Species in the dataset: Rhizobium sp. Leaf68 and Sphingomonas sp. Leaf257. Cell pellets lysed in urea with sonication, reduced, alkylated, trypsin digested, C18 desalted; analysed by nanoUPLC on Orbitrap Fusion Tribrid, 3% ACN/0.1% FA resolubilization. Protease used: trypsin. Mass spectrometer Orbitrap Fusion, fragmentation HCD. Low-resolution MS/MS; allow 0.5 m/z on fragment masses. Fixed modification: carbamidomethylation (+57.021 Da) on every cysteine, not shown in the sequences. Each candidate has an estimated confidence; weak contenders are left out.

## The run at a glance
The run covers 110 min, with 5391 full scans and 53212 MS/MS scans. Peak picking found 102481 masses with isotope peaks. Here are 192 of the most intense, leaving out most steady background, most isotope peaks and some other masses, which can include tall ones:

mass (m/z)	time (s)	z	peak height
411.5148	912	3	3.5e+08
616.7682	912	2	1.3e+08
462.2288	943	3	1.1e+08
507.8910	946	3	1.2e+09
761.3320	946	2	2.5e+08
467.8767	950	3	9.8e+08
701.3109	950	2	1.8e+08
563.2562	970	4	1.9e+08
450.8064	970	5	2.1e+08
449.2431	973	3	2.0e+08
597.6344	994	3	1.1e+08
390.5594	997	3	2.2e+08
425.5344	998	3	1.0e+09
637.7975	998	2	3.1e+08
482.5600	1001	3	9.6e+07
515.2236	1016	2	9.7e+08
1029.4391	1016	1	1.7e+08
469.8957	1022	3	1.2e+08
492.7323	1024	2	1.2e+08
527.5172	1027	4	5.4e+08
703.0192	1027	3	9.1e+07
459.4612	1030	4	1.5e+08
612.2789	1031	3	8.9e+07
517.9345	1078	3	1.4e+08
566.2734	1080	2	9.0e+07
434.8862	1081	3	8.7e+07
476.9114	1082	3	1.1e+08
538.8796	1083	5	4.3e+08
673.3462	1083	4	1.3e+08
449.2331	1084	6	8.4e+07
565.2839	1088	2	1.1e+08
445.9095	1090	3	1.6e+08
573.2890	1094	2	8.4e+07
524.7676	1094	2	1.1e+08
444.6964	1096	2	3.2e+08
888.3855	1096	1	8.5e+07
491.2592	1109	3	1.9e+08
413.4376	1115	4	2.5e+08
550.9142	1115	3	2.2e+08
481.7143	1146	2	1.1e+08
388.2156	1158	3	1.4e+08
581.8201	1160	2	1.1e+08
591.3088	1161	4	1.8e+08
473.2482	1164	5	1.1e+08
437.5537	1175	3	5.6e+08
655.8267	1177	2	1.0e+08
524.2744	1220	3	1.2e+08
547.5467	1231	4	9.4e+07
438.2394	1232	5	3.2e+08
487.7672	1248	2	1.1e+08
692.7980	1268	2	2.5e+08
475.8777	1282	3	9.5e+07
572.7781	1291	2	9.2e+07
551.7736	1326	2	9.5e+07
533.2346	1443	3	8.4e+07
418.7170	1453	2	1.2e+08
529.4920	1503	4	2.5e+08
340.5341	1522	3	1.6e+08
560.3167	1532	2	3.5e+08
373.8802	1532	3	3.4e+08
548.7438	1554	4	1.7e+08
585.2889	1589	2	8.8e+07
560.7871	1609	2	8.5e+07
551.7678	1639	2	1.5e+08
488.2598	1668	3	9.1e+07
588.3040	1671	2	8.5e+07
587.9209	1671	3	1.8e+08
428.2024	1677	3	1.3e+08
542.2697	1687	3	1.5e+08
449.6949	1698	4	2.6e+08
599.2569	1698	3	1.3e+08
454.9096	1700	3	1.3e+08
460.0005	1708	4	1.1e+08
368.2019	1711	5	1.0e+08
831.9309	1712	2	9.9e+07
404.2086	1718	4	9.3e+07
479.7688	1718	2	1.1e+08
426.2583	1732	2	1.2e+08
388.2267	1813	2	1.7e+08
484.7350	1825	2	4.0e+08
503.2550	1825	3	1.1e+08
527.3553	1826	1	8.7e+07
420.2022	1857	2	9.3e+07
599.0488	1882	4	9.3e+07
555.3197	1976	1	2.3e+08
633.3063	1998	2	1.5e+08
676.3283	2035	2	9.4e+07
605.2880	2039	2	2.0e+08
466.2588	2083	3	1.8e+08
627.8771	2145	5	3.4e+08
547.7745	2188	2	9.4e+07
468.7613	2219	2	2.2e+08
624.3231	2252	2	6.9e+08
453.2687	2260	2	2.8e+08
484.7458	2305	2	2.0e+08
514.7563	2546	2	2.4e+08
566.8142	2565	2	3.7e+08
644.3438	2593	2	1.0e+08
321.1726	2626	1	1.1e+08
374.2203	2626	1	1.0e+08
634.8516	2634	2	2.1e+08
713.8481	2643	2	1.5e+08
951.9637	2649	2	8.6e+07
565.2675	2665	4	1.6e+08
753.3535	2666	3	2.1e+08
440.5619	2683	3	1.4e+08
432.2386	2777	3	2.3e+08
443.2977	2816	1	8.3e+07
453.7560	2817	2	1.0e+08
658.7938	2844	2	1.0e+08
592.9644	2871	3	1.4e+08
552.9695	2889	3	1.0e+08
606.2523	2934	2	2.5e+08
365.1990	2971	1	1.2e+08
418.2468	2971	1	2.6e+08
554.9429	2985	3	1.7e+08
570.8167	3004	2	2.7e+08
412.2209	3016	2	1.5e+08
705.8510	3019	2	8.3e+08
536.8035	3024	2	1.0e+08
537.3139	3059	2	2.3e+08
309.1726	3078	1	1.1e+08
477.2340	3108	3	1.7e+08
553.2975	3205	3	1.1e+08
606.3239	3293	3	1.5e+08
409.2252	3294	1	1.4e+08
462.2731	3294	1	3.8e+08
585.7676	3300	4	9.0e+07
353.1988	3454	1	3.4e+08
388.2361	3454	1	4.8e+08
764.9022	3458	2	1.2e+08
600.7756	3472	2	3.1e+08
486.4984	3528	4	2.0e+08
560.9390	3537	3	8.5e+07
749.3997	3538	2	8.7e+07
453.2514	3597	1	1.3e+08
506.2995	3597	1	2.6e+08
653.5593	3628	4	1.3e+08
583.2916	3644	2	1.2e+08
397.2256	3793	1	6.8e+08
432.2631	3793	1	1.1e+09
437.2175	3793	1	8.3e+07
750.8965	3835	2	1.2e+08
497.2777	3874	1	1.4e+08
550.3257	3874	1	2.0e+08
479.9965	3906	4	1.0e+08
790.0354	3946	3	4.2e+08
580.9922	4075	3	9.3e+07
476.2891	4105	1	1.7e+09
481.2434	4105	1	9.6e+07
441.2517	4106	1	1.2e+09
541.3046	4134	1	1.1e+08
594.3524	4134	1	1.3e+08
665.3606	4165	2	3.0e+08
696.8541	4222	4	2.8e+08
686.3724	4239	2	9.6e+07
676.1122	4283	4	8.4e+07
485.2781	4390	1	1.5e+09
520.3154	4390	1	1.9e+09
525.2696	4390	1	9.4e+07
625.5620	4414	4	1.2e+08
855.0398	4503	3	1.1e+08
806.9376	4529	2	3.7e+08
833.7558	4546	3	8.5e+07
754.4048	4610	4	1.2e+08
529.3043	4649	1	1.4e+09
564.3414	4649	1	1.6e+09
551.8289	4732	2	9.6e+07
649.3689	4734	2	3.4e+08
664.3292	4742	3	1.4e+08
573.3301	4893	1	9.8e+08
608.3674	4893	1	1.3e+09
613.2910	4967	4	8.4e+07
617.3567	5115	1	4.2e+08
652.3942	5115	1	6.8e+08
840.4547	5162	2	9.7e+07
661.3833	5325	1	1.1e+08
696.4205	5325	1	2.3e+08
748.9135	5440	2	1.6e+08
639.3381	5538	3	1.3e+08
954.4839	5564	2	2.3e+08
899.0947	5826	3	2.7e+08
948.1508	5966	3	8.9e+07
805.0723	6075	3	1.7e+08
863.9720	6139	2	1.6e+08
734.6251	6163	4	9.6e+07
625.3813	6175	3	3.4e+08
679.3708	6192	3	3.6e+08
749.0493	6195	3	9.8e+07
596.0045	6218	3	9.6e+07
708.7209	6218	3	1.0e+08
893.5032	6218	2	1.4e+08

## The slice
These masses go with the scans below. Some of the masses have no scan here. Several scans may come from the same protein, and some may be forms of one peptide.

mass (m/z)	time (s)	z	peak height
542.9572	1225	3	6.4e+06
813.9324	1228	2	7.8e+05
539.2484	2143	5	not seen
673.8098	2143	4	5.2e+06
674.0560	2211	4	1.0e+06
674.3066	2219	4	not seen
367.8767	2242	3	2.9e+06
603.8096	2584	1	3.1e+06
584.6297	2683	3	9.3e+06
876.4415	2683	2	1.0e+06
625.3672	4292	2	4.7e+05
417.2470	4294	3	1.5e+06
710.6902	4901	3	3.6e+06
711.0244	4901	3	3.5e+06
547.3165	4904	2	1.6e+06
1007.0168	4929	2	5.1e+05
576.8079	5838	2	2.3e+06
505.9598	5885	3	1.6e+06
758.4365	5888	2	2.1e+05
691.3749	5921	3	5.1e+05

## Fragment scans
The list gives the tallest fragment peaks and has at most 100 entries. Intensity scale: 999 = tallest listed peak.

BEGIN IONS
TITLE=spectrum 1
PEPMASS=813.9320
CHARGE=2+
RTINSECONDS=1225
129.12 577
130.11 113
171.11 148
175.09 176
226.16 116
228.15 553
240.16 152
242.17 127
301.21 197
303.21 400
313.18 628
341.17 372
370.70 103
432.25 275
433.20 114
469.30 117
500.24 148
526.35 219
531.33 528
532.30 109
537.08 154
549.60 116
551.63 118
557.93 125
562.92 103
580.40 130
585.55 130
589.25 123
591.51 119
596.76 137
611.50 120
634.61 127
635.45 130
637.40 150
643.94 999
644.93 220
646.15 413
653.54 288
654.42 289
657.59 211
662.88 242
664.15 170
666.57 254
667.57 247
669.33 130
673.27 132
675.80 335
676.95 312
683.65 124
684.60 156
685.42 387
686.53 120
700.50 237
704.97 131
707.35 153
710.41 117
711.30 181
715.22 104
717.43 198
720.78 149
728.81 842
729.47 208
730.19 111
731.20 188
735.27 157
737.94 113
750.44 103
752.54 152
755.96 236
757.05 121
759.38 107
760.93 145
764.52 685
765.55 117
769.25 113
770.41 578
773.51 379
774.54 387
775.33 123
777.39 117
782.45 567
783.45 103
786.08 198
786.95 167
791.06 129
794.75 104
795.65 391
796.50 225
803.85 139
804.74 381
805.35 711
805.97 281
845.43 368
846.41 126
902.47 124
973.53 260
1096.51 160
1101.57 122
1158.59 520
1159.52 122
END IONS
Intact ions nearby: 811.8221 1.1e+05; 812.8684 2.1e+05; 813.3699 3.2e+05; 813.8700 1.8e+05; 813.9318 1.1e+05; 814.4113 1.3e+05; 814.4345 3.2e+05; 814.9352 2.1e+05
Interpretation: VAGLKGQQAQDVEQR
Probability correct: 99%
Other candidates: none
From: Polyphosphate kinase (ppk, A0ABU5LLJ1, Sphingomonas sanguinis)
Assigned peaks:
171.11,b2
175.09,y1
228.15,b3
303.21,y2
341.17,b4
432.25,y3
469.30,b5
526.35,b6
531.33,y4
532.30,y4 iso1
637.40,b7-NH3
643.94,y11 2+
654.42,b7
700.50,y12 2+
728.81,y13 2+
764.52,y14 2+ or b8-H2O
774.54,y6
782.45,b8
783.45,b8 iso1
804.74,prec-H2O 2+
845.43,y7
846.41,y7 iso1
973.53,y8
1096.51,b11
1101.57,y9
1158.59,y10
1159.52,y10 iso1

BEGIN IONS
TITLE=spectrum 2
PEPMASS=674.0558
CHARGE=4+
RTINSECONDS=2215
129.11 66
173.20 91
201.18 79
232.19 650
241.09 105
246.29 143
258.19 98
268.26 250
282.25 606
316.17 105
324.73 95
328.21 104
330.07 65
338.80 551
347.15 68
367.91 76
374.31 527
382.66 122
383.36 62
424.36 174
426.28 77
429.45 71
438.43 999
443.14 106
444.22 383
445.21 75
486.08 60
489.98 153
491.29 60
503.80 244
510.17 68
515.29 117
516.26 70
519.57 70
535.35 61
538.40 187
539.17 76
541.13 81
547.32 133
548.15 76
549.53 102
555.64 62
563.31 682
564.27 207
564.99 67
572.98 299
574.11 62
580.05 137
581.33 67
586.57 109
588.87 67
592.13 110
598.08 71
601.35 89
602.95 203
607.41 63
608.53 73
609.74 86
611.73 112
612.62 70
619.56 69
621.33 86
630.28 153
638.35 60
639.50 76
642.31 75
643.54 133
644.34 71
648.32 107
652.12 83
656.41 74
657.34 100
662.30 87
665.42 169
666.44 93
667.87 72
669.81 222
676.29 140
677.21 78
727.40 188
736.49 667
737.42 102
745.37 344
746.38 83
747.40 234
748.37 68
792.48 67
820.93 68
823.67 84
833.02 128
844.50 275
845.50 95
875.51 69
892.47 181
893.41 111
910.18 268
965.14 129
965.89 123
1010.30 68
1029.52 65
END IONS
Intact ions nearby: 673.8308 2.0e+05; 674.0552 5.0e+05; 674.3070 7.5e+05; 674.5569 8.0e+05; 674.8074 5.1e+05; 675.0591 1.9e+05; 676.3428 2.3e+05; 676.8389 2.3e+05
Interpretation: TRPAHIAQMSEPDDDHFATEPN(+0.98)GR
Probability correct: 99%
Other candidates: none
From: Polyphosphate kinase (ppk, A0ABU5LLJ1, Sphingomonas sanguinis)
Assigned peaks:
232.19,y2
258.19,b2
282.25,b5 2+
338.80,b6 2+
347.15,y3
374.31,b7 2+
426.28,b4
438.43,b8 2+
444.22,y4
445.21,y4 iso1
503.80,b9 2+
515.29,y9 2+
535.35,a5
547.32,b10 2+
563.31,b5
564.27,b5 iso1
572.98,y10 2+
630.28,y11 2+
656.41,y6-H2O
657.34,y6-NH3
669.81,prec-H2O 4+
727.40,y13-H2O 2+ or y7-H2O
736.49,y13 2+
745.37,y7
746.38,y7 iso1
747.40,b7
748.37,b7 iso1
833.02,b15 2+
844.50,y15 2+
875.51,b8
892.47,y8
893.41,y8 iso1
910.18,y16 2+
1029.52,y9

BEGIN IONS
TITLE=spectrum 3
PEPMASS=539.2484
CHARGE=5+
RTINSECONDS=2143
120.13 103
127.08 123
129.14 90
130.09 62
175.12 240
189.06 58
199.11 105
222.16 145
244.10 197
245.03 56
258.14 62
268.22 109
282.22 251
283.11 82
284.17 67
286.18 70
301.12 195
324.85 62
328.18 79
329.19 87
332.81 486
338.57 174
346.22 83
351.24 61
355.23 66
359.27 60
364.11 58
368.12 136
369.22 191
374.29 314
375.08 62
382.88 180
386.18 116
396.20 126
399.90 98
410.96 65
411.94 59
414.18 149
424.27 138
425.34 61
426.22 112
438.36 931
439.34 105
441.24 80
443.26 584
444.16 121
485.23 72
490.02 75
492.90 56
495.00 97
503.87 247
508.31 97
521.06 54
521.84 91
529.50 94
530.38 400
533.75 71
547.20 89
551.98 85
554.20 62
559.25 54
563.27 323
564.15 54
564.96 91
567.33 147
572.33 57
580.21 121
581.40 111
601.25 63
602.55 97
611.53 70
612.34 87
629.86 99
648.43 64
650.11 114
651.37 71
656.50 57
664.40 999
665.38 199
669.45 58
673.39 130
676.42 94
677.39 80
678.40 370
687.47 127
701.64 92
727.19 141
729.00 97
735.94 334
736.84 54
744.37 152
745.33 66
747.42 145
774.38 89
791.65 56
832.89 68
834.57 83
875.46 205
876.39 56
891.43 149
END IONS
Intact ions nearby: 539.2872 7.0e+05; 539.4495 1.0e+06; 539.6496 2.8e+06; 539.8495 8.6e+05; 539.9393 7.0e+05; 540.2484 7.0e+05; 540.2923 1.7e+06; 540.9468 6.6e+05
Compared with scan 2, this peptide measures about 0.99 Da lighter. Recurring here: scan 2's b5, b5 2+, b7, b7 2+, b8, b8 2+, b9 2+ and b15 2+.
Interpretation: TRPAHIAQMSEPDDDHFATEPNGR
Probability correct: 99%
Other candidates: none
From: Polyphosphate kinase (ppk, A0ABU5LLJ1, Sphingomonas sanguinis)
Assigned peaks:
120.13,immonium F
175.12,y1
222.16,y4 2+
258.14,b2
282.22,b5 2+
329.19,y3-NH3
346.22,y3
355.23,b3
374.29,b7 2+
426.22,b4
438.36,b8 2+
443.26,y4
444.16,y4 iso1
503.87,b9 2+
563.27,b5
564.15,b5 iso1
572.33,y5
648.43,a6
673.39,y6
676.42,b6
678.40,y12-H2O 2+
687.47,y12 2+
735.94,y13 2+
744.37,y7
745.33,y7 iso1
747.42,b7
832.89,b15 2+
875.46,b8
876.39,b8 iso1
891.43,y8

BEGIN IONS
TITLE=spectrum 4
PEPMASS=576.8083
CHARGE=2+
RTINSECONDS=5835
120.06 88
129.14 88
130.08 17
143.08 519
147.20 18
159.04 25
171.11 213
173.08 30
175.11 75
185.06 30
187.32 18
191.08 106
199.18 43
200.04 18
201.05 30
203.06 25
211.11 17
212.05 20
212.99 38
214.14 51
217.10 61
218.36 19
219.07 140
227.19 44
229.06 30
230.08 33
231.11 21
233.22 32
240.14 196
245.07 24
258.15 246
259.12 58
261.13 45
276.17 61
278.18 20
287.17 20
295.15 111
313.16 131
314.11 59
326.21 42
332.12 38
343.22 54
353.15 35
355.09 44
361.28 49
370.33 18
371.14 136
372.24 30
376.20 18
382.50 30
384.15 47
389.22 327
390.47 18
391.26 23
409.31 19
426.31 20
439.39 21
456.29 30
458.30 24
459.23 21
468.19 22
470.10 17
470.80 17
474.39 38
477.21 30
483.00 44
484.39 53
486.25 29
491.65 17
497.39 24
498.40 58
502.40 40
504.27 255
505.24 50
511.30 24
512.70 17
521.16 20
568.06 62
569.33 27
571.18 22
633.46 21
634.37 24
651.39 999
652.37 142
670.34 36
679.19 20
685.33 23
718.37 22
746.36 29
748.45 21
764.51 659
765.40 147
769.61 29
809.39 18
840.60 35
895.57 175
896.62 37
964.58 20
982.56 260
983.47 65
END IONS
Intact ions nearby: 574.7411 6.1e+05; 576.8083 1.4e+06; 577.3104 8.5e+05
Interpretation: GLSMIFDLTR
Probability correct: 99%
Other candidates: none
From: Polyphosphate kinase (ppk, A0ABU5LLJ1, Sphingomonas sanguinis)
Assigned peaks:
120.06,immonium F
143.08,a2
171.11,b2
175.11,y1
230.08,a3
240.14,b3-H2O
258.15,b3
276.17,y2
361.28,a4
371.14,b4-H2O
389.22,b4 or y3
486.25,y4-H2O
502.40,b5
504.27,y4
505.24,y4 iso1
634.37,y5-NH3
651.39,y5
652.37,y5 iso1
764.51,y6
765.40,y6 iso1
895.57,y7
896.62,y7 iso1
982.56,y8
983.47,y8 iso1

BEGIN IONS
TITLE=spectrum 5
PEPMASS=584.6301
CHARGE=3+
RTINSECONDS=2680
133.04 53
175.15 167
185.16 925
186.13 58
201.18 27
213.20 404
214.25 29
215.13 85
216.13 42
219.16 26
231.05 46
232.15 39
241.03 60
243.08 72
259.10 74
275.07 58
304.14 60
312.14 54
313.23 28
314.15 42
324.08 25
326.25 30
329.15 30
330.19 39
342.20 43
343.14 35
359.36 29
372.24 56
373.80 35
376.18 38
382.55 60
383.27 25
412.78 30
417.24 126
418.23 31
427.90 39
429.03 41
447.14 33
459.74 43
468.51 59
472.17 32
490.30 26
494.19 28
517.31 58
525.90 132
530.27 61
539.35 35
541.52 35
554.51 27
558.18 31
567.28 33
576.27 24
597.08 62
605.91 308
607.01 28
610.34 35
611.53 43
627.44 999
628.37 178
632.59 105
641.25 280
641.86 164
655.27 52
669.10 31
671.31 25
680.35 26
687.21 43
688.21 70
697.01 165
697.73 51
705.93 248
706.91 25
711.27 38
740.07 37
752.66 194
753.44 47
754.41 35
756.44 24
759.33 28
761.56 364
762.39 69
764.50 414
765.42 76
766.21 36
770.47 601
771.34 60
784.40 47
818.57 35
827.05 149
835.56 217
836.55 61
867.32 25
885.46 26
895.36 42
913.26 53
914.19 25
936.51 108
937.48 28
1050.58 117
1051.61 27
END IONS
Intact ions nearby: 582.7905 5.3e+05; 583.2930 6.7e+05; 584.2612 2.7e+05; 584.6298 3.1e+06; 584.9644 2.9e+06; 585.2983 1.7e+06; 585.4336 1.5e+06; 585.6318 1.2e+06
Interpretation: VMEEASNRAHPLLER
Probability correct: 90%
Other candidates: none
From: a variant or close relative of Polyphosphate kinase (ppk, A0ABU5LLJ1, Sphingomonas sanguinis)
Assigned peaks:
175.15,y1
213.20,b2-H2O
304.14,y2
342.20,b3-H2O
417.24,y3
627.44,y5
628.37,y5 iso1
632.59,y11 2+
697.01,y12 2+
752.66,y13-H2O 2+
761.56,y13 2+
764.50,y6
765.42,y6 iso1
827.05,y14 2+
835.56,y7
836.55,y7 iso1

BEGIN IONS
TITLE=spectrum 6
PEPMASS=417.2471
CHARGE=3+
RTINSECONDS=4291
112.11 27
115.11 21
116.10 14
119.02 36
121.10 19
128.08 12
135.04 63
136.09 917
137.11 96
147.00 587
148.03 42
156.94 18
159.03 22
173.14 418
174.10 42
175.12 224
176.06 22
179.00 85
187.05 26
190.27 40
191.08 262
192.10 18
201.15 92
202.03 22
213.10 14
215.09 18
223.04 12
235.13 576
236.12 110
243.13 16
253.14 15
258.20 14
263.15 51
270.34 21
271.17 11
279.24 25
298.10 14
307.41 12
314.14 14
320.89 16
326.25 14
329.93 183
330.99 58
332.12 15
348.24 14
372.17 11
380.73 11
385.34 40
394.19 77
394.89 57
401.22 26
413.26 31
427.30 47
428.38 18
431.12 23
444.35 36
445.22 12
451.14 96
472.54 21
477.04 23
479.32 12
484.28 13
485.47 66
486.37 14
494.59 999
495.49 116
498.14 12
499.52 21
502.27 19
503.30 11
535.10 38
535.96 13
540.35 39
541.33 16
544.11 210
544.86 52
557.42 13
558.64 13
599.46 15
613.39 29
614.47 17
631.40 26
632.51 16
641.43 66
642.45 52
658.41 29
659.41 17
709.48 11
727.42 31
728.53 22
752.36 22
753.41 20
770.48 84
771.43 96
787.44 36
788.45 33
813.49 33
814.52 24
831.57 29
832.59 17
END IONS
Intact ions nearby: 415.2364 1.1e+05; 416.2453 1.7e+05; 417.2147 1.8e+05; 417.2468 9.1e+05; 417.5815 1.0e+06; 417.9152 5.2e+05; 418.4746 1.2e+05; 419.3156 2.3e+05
Interpretation: YVSIETILRR
Probability correct: 99%
Other candidates: none
From: Polyphosphate kinase (ppk, A0ABU5LLJ1, Sphingomonas sanguinis)
Assigned peaks:
136.09,immonium Y
175.12,y1
235.13,a2
263.15,b2
329.93,y5 2+
444.35,y3
445.22,y3 iso1
451.14,y7 2+ or b8-H2O 2+
494.59,y8 2+
544.11,y9 2+
658.41,y5
770.48,y6-NH3
787.44,y6

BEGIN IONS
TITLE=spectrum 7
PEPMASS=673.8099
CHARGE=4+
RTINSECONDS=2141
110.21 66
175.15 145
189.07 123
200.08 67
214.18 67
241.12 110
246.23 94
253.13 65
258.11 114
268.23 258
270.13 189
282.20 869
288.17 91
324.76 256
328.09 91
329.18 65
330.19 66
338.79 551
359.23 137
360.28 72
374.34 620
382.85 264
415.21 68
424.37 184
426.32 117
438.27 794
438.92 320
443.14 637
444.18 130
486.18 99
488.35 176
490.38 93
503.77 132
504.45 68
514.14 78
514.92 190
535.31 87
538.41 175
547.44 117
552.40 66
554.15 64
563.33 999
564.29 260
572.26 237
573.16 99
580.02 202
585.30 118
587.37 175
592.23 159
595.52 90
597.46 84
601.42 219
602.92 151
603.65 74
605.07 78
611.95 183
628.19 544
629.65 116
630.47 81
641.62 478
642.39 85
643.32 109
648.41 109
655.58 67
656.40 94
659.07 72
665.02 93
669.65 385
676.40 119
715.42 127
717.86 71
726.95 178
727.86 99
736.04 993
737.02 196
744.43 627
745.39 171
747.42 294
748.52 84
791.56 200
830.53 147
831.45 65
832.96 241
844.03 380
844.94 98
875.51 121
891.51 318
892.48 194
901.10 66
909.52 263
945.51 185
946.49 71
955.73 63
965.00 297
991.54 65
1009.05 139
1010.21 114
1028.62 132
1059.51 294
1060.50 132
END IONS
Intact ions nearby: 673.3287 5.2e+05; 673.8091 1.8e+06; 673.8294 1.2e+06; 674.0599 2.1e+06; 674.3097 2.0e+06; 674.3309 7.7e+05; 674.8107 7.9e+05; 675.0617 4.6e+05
Same neutral mass as scan 3, at another charge and at about the same time. Recurring here: that scan's b9 2+, b15 2+, y1, y4, y5, y7, y8 and y13 2+.
Interpretation: TRPAHIAQMSEPDDDHFATEPNGR
Probability correct: 99%
Other candidates: none
From: Polyphosphate kinase (ppk, A0ABU5LLJ1, Sphingomonas sanguinis)
Assigned peaks:
110.21,immonium H
175.15,y1
241.12,b2-NH3
258.11,b2
282.20,b5 2+
338.79,b6 2+
374.34,b7 2+
426.32,b4
438.27,b8 2+
443.14,y4
444.18,y4 iso1
503.77,b9 2+
514.92,y9 2+
535.31,a5
547.44,b10 2+
563.33,b5
564.29,b5 iso1
572.26,y5
573.16,y5 iso1
611.95,b11 2+
648.41,a6
669.65,prec-H2O 4+
676.40,b6
717.86,b13 2+
736.04,y13 2+
744.43,y7
745.39,y7 iso1
747.42,b7
748.52,b7 iso1
832.96,b15 2+
844.03,y15 2+
875.51,b8
891.51,y8
892.48,y8 iso1
909.52,y16 2+
1009.05,y18 2+
1028.62,y9

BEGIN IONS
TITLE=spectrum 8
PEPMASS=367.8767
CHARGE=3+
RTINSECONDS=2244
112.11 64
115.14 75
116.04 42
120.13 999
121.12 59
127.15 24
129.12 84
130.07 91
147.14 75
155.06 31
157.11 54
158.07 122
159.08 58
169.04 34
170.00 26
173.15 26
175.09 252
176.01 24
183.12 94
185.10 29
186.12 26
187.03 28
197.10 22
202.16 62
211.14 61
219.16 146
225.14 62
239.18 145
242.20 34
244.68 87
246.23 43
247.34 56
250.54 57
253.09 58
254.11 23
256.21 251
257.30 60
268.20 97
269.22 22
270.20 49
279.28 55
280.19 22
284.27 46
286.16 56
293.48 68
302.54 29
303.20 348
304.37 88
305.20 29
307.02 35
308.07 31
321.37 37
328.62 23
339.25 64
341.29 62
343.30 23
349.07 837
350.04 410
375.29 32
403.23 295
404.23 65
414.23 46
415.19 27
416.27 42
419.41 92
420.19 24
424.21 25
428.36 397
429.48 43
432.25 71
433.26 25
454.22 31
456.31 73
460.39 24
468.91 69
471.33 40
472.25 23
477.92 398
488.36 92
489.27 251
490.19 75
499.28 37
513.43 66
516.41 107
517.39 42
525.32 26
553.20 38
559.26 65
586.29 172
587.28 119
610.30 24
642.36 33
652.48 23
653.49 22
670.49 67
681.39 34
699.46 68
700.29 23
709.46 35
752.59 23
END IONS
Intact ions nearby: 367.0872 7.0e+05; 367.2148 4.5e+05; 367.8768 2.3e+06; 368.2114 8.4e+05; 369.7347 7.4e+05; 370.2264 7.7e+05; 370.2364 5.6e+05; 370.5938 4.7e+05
Interpretation: FVRLPGEGAR
Probability correct: 99%
Other candidates: none
From: Polyphosphate kinase (ppk, A0ABU5LLJ1, Sphingomonas sanguinis)
Assigned peaks:
120.13,immonium F
158.07,y1-NH3
175.09,y1
219.16,a2
246.23,y2
303.20,y3
375.29,a3
403.23,b3
404.23,b3 iso1
419.41,y8-H2O 2+
428.36,y8 2+
432.25,y4
433.26,y4 iso1
477.92,y9 2+
488.36,a4
489.27,y5
490.19,y5 iso1
516.41,b4
517.39,b4 iso1
586.29,y6
670.49,b6
699.46,y7
700.29,y7 iso1

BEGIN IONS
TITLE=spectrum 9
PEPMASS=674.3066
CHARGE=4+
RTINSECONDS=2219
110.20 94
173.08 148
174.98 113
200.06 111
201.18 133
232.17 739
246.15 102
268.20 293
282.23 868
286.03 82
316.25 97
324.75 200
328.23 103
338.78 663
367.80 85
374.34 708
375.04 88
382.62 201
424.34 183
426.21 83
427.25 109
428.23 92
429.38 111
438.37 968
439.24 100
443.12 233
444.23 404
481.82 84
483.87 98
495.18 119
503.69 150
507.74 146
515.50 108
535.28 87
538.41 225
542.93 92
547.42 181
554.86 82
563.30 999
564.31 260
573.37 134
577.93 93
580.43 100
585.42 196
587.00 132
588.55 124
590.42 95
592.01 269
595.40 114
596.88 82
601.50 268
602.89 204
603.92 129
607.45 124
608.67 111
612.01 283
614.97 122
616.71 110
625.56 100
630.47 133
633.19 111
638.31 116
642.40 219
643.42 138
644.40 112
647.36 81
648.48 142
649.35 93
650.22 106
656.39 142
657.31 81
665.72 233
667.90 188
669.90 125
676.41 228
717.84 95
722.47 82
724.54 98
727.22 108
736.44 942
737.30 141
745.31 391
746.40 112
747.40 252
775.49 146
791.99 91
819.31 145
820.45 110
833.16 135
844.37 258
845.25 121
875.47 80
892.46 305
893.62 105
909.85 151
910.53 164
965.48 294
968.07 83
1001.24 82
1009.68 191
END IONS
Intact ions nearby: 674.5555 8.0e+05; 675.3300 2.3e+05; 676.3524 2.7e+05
Interpretation: TRPAHIAQMSEPDDDHFATEPN(+0.98)GR via the M+1 peak
Probability correct: 90%
Other candidates: none
From: Polyphosphate kinase (ppk, A0ABU5LLJ1, Sphingomonas sanguinis)
Assigned peaks:
232.17,y2
282.23,b5 2+
338.78,b6 2+
374.34,b7 2+
426.21,b4
427.25,y4-NH3
438.37,b8 2+
444.23,y4
547.42,b10 2+
563.30,b5
564.31,b5 iso1
573.37,y5
612.01,b11 2+
676.41,b6
717.84,b13 2+
736.44,y13 2+
745.31,y7
746.40,y7 iso1
747.40,b7
775.49,b14 2+
833.16,b15 2+
844.37,y15 2+
875.47,b8
892.46,y8
893.62,y8 iso1
909.85,y16 2+

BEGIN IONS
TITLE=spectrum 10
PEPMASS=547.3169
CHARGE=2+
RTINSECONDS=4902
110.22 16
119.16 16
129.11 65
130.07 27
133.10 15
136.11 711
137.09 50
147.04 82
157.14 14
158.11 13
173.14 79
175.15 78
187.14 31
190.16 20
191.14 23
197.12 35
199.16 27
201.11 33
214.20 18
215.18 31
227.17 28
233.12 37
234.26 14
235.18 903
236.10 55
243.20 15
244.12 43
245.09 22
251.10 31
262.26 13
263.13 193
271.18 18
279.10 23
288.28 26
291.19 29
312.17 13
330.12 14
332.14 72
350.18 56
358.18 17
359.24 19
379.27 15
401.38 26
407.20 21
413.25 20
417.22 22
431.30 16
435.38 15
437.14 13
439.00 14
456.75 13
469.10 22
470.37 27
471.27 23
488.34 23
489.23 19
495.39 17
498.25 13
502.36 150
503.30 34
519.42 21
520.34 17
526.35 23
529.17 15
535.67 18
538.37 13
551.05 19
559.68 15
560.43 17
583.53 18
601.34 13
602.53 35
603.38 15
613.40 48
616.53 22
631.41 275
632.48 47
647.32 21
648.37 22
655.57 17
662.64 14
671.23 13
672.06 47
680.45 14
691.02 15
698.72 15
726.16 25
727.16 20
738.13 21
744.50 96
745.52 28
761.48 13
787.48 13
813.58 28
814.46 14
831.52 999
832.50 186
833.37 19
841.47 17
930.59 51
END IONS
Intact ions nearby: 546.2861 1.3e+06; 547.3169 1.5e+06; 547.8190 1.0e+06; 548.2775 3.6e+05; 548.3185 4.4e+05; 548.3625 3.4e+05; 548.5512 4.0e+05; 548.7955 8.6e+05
Compared with scan 6, this peptide measures about 156.10 Da lighter. The peaks in common include that scan's b2 and y1. Shifted by that mass: that scan's y3 to 288.28 (y2 here), y5 to 502.36 (y4 here), y6 to 631.41 (y5 here).
Interpretation: YVSIETILR
Probability correct: 99%
Other candidates: none
From: Polyphosphate kinase (ppk, A0ABU5LLJ1, Sphingomonas sanguinis)
Assigned peaks:
175.15,y1
235.18,a2
263.13,b2
288.28,y2
332.14,b3-H2O
350.18,b3
401.38,y3
502.36,y4
503.30,y4 iso1
613.40,y5-H2O
631.41,y5
632.48,y5 iso1
744.50,y6
745.52,y6 iso1
813.58,y7-H2O
831.52,y7
832.50,y7 iso1
930.59,y8

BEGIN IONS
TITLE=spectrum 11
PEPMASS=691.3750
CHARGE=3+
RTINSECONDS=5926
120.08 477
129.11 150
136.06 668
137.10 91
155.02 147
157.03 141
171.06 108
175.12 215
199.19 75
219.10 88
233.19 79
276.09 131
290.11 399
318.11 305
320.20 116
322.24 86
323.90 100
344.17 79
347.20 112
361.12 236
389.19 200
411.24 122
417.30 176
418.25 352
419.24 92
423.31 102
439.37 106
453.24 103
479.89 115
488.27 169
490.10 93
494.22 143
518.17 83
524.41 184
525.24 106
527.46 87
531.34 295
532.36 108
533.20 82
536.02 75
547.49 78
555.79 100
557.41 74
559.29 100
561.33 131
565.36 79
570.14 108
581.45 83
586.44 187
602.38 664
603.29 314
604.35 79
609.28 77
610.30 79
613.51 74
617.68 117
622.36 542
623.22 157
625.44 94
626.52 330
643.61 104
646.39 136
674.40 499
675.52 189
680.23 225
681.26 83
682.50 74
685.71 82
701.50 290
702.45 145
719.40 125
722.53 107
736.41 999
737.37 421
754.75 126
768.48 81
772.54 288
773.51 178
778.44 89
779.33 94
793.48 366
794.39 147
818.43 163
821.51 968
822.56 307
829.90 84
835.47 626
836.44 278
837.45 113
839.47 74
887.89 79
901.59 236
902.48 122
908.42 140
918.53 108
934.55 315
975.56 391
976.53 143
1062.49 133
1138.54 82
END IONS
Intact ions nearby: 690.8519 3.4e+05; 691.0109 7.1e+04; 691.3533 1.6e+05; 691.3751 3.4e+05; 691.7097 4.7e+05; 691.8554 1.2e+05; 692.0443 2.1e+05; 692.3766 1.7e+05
Interpretation: RFSGLLFPGYVVNGAATFR
Probability correct: 99%
Other candidates: none
From: Polyphosphate kinase (ppk, A0ABU5LLJ1, Sphingomonas sanguinis)
Assigned peaks:
120.08,immonium F
129.11,a1
136.06,immonium Y
175.12,y1
322.24,y2
411.24,b7 2+
418.25,y8 2+
423.31,y3
488.27,b9 2+
494.22,y4
561.33,b5
565.36,y5
610.30,b11-H2O 2+
622.36,y6
623.22,y6 iso1
626.52,y12 2+
646.39,a6
674.40,b6
675.52,b6 iso1
685.71,prec-H2O 3+
719.40,y7-NH3
736.41,y7
737.37,y7 iso1
793.48,a7
818.43,y8-NH3
821.51,b7
822.56,b7 iso1
835.47,y8
836.44,y8 iso1
918.53,b8
934.55,y9
975.56,b9
976.53,b9 iso1
1138.54,b10

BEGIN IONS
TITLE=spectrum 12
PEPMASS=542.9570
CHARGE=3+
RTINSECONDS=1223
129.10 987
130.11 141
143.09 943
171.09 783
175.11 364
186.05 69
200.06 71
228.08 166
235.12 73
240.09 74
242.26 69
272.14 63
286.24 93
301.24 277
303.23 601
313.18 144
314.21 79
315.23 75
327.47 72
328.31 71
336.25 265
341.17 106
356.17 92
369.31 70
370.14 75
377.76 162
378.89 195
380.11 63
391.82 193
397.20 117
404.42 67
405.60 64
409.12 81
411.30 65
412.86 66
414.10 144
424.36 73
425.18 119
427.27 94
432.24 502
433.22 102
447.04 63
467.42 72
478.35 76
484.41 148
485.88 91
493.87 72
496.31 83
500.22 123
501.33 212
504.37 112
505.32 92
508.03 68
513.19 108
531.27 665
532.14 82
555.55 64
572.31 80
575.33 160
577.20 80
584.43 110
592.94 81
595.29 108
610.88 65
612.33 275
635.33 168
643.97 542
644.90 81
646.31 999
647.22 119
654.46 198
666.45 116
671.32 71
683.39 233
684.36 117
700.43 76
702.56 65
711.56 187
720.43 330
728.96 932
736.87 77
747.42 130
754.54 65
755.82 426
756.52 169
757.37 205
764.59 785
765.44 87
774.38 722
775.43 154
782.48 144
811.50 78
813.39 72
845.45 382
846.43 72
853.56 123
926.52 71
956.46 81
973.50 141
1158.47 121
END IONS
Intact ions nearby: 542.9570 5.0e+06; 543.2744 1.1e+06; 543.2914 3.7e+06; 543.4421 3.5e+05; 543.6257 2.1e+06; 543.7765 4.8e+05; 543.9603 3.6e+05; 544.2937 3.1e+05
Same neutral mass as scan 1, at another charge and at about the same time. Recurring here: that scan's y4, y6, y7, y8, y10, y11 2+, y12 2+ and y13 2+.
Interpretation: VAGLKGQQAQDVEQR
Probability correct: 99%
Other candidates: none
From: Polyphosphate kinase (ppk, A0ABU5LLJ1, Sphingomonas sanguinis)
Assigned peaks:
143.09,a2
171.09,b2
175.11,y1
200.06,a3
228.08,b3
303.23,y2
341.17,b4
391.82,b8 2+
427.27,b9 2+
432.24,y3
433.22,y3 iso1
478.35,y8-H2O 2+
531.27,y4
532.14,y4 iso1
643.97,y11 2+
646.31,y5
647.22,y5 iso1
700.43,y12 2+
728.96,y13 2+
757.37,y6-NH3
764.59,y14 2+
774.38,y6
775.43,y6 iso1
782.48,b8
845.45,y7
846.43,y7 iso1
853.56,b9
956.46,y8-NH3
973.50,y8
1158.47,y10

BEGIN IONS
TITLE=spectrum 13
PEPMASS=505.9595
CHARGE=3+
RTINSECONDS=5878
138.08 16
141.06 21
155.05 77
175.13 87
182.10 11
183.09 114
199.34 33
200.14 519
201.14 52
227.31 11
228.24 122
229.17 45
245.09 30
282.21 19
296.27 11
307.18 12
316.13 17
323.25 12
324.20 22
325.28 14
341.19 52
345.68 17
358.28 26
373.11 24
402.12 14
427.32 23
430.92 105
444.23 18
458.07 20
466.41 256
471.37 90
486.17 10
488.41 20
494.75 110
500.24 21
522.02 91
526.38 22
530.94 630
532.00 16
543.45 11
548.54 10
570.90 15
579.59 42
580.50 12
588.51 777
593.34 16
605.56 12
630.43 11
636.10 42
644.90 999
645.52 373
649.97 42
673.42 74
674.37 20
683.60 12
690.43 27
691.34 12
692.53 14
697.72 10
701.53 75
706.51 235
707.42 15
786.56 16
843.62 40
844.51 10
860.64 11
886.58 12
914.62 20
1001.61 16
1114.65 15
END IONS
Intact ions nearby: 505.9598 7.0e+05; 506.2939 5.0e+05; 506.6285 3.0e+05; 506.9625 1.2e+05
Interpretation: NLLDEAGIFVLRR
Probability correct: 99%
Other candidates: none
From: Polyphosphate kinase (ppk, A0ABU5LLJ1, Sphingomonas sanguinis)
Assigned peaks:
175.13,y1
200.14,a2
228.24,b2
324.20,b3-NH3
341.19,b3
427.32,y3-NH3
430.92,y7 2+
466.41,y8 2+
500.24,prec-H2O 3+
522.02,y9-H2O 2+
526.38,y4-NH3
530.94,y9 2+
588.51,y10 2+
636.10,y11-H2O 2+
644.90,y11 2+
673.42,y5-NH3
674.37,y5-NH3 iso1
690.43,y5
691.34,y5 iso1
701.53,y12 2+
843.62,y7-NH3
844.51,y7-NH3 iso1

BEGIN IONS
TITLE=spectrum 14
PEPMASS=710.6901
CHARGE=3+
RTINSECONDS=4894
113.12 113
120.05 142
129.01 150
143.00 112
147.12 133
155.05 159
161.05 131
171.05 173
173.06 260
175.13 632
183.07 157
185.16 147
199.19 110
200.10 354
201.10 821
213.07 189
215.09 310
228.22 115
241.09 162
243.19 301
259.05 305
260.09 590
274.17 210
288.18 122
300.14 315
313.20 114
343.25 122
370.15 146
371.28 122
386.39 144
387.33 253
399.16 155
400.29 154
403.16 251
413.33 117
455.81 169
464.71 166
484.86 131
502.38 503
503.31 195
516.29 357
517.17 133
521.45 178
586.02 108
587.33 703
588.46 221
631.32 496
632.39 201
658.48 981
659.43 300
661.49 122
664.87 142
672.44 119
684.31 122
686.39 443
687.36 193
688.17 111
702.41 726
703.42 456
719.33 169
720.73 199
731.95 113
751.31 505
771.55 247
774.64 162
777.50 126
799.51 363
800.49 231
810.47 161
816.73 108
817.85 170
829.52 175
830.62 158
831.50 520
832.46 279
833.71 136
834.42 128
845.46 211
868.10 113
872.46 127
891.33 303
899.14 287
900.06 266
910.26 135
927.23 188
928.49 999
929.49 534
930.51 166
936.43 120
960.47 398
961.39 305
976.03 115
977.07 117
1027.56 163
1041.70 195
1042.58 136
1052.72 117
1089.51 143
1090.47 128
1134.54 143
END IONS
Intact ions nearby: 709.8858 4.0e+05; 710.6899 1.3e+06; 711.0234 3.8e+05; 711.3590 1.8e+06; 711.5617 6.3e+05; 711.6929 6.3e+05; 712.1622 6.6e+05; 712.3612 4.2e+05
Interpretation: VLRDSDIEIEEEAEDLVR
Probability correct: 99%
Other candidates: none
From: Polyphosphate kinase (ppk, A0ABU5LLJ1, Sphingomonas sanguinis)
Assigned peaks:
175.13,y1
185.16,a2 or b3 2+
274.17,y2
387.33,y3
502.38,y4
503.31,y4 iso1
521.45,b9 2+
586.02,b10 2+
631.32,y5
632.39,y5 iso1
686.39,b6
687.36,b6 iso1
702.41,y6
799.51,b7
800.49,b7 iso1
831.50,y7
832.46,y7 iso1
872.46,b15 2+ or y15-H2O 2+
928.49,b8
929.49,b8 iso1
960.47,y8
961.39,y8 iso1
1089.51,y9

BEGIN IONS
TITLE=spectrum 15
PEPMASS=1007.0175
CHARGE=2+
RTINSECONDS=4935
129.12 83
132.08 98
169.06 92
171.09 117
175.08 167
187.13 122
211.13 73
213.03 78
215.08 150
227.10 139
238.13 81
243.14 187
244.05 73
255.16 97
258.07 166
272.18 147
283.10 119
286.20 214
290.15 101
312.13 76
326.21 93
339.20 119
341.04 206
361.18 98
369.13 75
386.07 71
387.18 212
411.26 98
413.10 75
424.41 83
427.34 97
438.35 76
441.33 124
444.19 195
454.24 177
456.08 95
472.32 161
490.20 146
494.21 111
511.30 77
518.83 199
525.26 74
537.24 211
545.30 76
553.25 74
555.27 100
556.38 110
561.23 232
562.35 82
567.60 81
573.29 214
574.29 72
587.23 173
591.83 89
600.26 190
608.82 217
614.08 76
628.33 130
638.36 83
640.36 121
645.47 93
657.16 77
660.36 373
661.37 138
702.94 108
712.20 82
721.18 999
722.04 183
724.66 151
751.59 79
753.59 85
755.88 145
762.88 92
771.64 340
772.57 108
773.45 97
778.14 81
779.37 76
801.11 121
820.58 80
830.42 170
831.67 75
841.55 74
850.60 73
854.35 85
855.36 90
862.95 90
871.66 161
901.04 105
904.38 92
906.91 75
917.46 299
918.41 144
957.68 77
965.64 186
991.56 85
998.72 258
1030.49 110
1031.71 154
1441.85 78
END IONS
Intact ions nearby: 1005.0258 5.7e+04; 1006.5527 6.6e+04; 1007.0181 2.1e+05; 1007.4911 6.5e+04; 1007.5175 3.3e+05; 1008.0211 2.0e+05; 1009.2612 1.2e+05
Interpretation: SVDGLTPGQQLSGIVAEADR
Probability correct: 99%
Other candidates: none
From: Polyphosphate kinase (ppk, A0ABU5LLJ1, Sphingomonas sanguinis)
Assigned peaks:
169.06,b2-H2O
175.08,y1
187.13,b2
272.18,y2-H2O
290.15,y2
361.18,y3
444.19,a5
454.24,b5-H2O
472.32,b5
490.20,y4
545.30,a6
555.27,b6-H2O
561.23,y5
562.35,y5 iso1
573.29,b6
574.29,b6 iso1
660.36,y6
661.37,y6 iso1
721.18,y14 2+
771.64,y15 2+
773.45,y7
830.42,y8
855.36,b9
917.46,y9
918.41,y9 iso1
1030.49,y10

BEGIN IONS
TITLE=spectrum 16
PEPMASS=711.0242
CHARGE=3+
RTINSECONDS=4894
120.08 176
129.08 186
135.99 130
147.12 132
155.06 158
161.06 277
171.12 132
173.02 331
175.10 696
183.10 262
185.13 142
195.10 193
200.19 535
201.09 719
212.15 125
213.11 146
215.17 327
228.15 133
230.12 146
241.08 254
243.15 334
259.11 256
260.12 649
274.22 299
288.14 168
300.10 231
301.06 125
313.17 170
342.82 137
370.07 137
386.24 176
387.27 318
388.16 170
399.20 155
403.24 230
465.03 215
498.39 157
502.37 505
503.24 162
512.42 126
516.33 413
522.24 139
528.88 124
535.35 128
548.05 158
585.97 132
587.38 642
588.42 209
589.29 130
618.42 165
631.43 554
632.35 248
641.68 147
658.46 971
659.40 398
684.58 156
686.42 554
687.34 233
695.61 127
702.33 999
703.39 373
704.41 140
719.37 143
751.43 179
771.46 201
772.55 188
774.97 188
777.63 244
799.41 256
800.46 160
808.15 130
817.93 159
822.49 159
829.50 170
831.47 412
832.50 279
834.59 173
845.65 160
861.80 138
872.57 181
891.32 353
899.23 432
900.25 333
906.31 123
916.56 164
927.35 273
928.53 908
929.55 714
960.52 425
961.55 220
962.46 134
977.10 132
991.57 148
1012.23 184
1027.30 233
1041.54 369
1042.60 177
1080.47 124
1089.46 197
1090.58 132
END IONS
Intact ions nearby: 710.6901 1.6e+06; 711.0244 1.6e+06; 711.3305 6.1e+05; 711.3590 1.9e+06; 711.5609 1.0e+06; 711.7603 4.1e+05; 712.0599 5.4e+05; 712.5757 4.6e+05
Interpretation: VLRDSDIEIEEEAEDLVR via the M+1 peak
Probability correct: 99%
Other candidates: none
From: Polyphosphate kinase (ppk, A0ABU5LLJ1, Sphingomonas sanguinis)
Assigned peaks:
175.10,y1
213.11,b2
274.22,y2
387.27,y3
465.03,b8 2+
502.37,y4
503.24,y4 iso1
585.97,b10 2+
631.43,y5
632.35,y5 iso1
686.42,b6
687.34,b6 iso1
702.33,y6
703.39,y6 iso1
771.46,a7 or y13-H2O 2+
799.41,b7
800.46,b7 iso1
831.47,y7
832.50,y7 iso1
872.57,b15 2+ or y15-H2O 2+
928.53,b8
960.52,y8
961.55,y8 iso1
1041.54,b9
1042.60,b9 iso1
1089.46,y9
1090.58,y9 iso1

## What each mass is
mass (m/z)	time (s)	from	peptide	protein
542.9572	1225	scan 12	VAGLKGQQAQDVEQR	ppk
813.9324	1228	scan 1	VAGLKGQQAQDVEQR	ppk
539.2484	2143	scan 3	TRPAHIAQMSEPDDDHFATEPNGR	ppk
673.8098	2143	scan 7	TRPAHIAQMSEPDDDHFATEPNGR	ppk
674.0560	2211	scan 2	TRPAHIAQMSEPDDDHFATEPN(+0.98)GR	ppk
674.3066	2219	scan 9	TRPAHIAQMSEPDDDHFATEPN(+0.98)GR via the M+1 peak	ppk
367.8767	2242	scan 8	FVRLPGEGAR	ppk
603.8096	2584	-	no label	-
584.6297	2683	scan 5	VMEEASNRAHPLLER	a variant or close relative of ppk
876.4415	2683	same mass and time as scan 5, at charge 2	VMEEASNRAHPLLER	a variant or close relative of ppk
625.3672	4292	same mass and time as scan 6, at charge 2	YVSIETILRR	ppk
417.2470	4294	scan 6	YVSIETILRR	ppk
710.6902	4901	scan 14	VLRDSDIEIEEEAEDLVR	ppk
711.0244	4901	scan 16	VLRDSDIEIEEEAEDLVR via the M+1 peak	ppk
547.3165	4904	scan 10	YVSIETILR	ppk
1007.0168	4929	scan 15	SVDGLTPGQQLSGIVAEADR	ppk
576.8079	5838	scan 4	GLSMIFDLTR	ppk
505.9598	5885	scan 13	NLLDEAGIFVLRR	ppk
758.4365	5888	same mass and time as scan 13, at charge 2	NLLDEAGIFVLRR	ppk
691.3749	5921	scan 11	RFSGLLFPGYVVNGAATFR	ppk

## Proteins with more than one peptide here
- Scans 1, 2, 3, 4, 5, 6, 7, 8, 9, 10, 11, 12, 13, 14, 15 and 16: 11 peptides of Polyphosphate kinase (ppk, A0ABU5LLJ1, Sphingomonas sanguinis) or of its close relatives.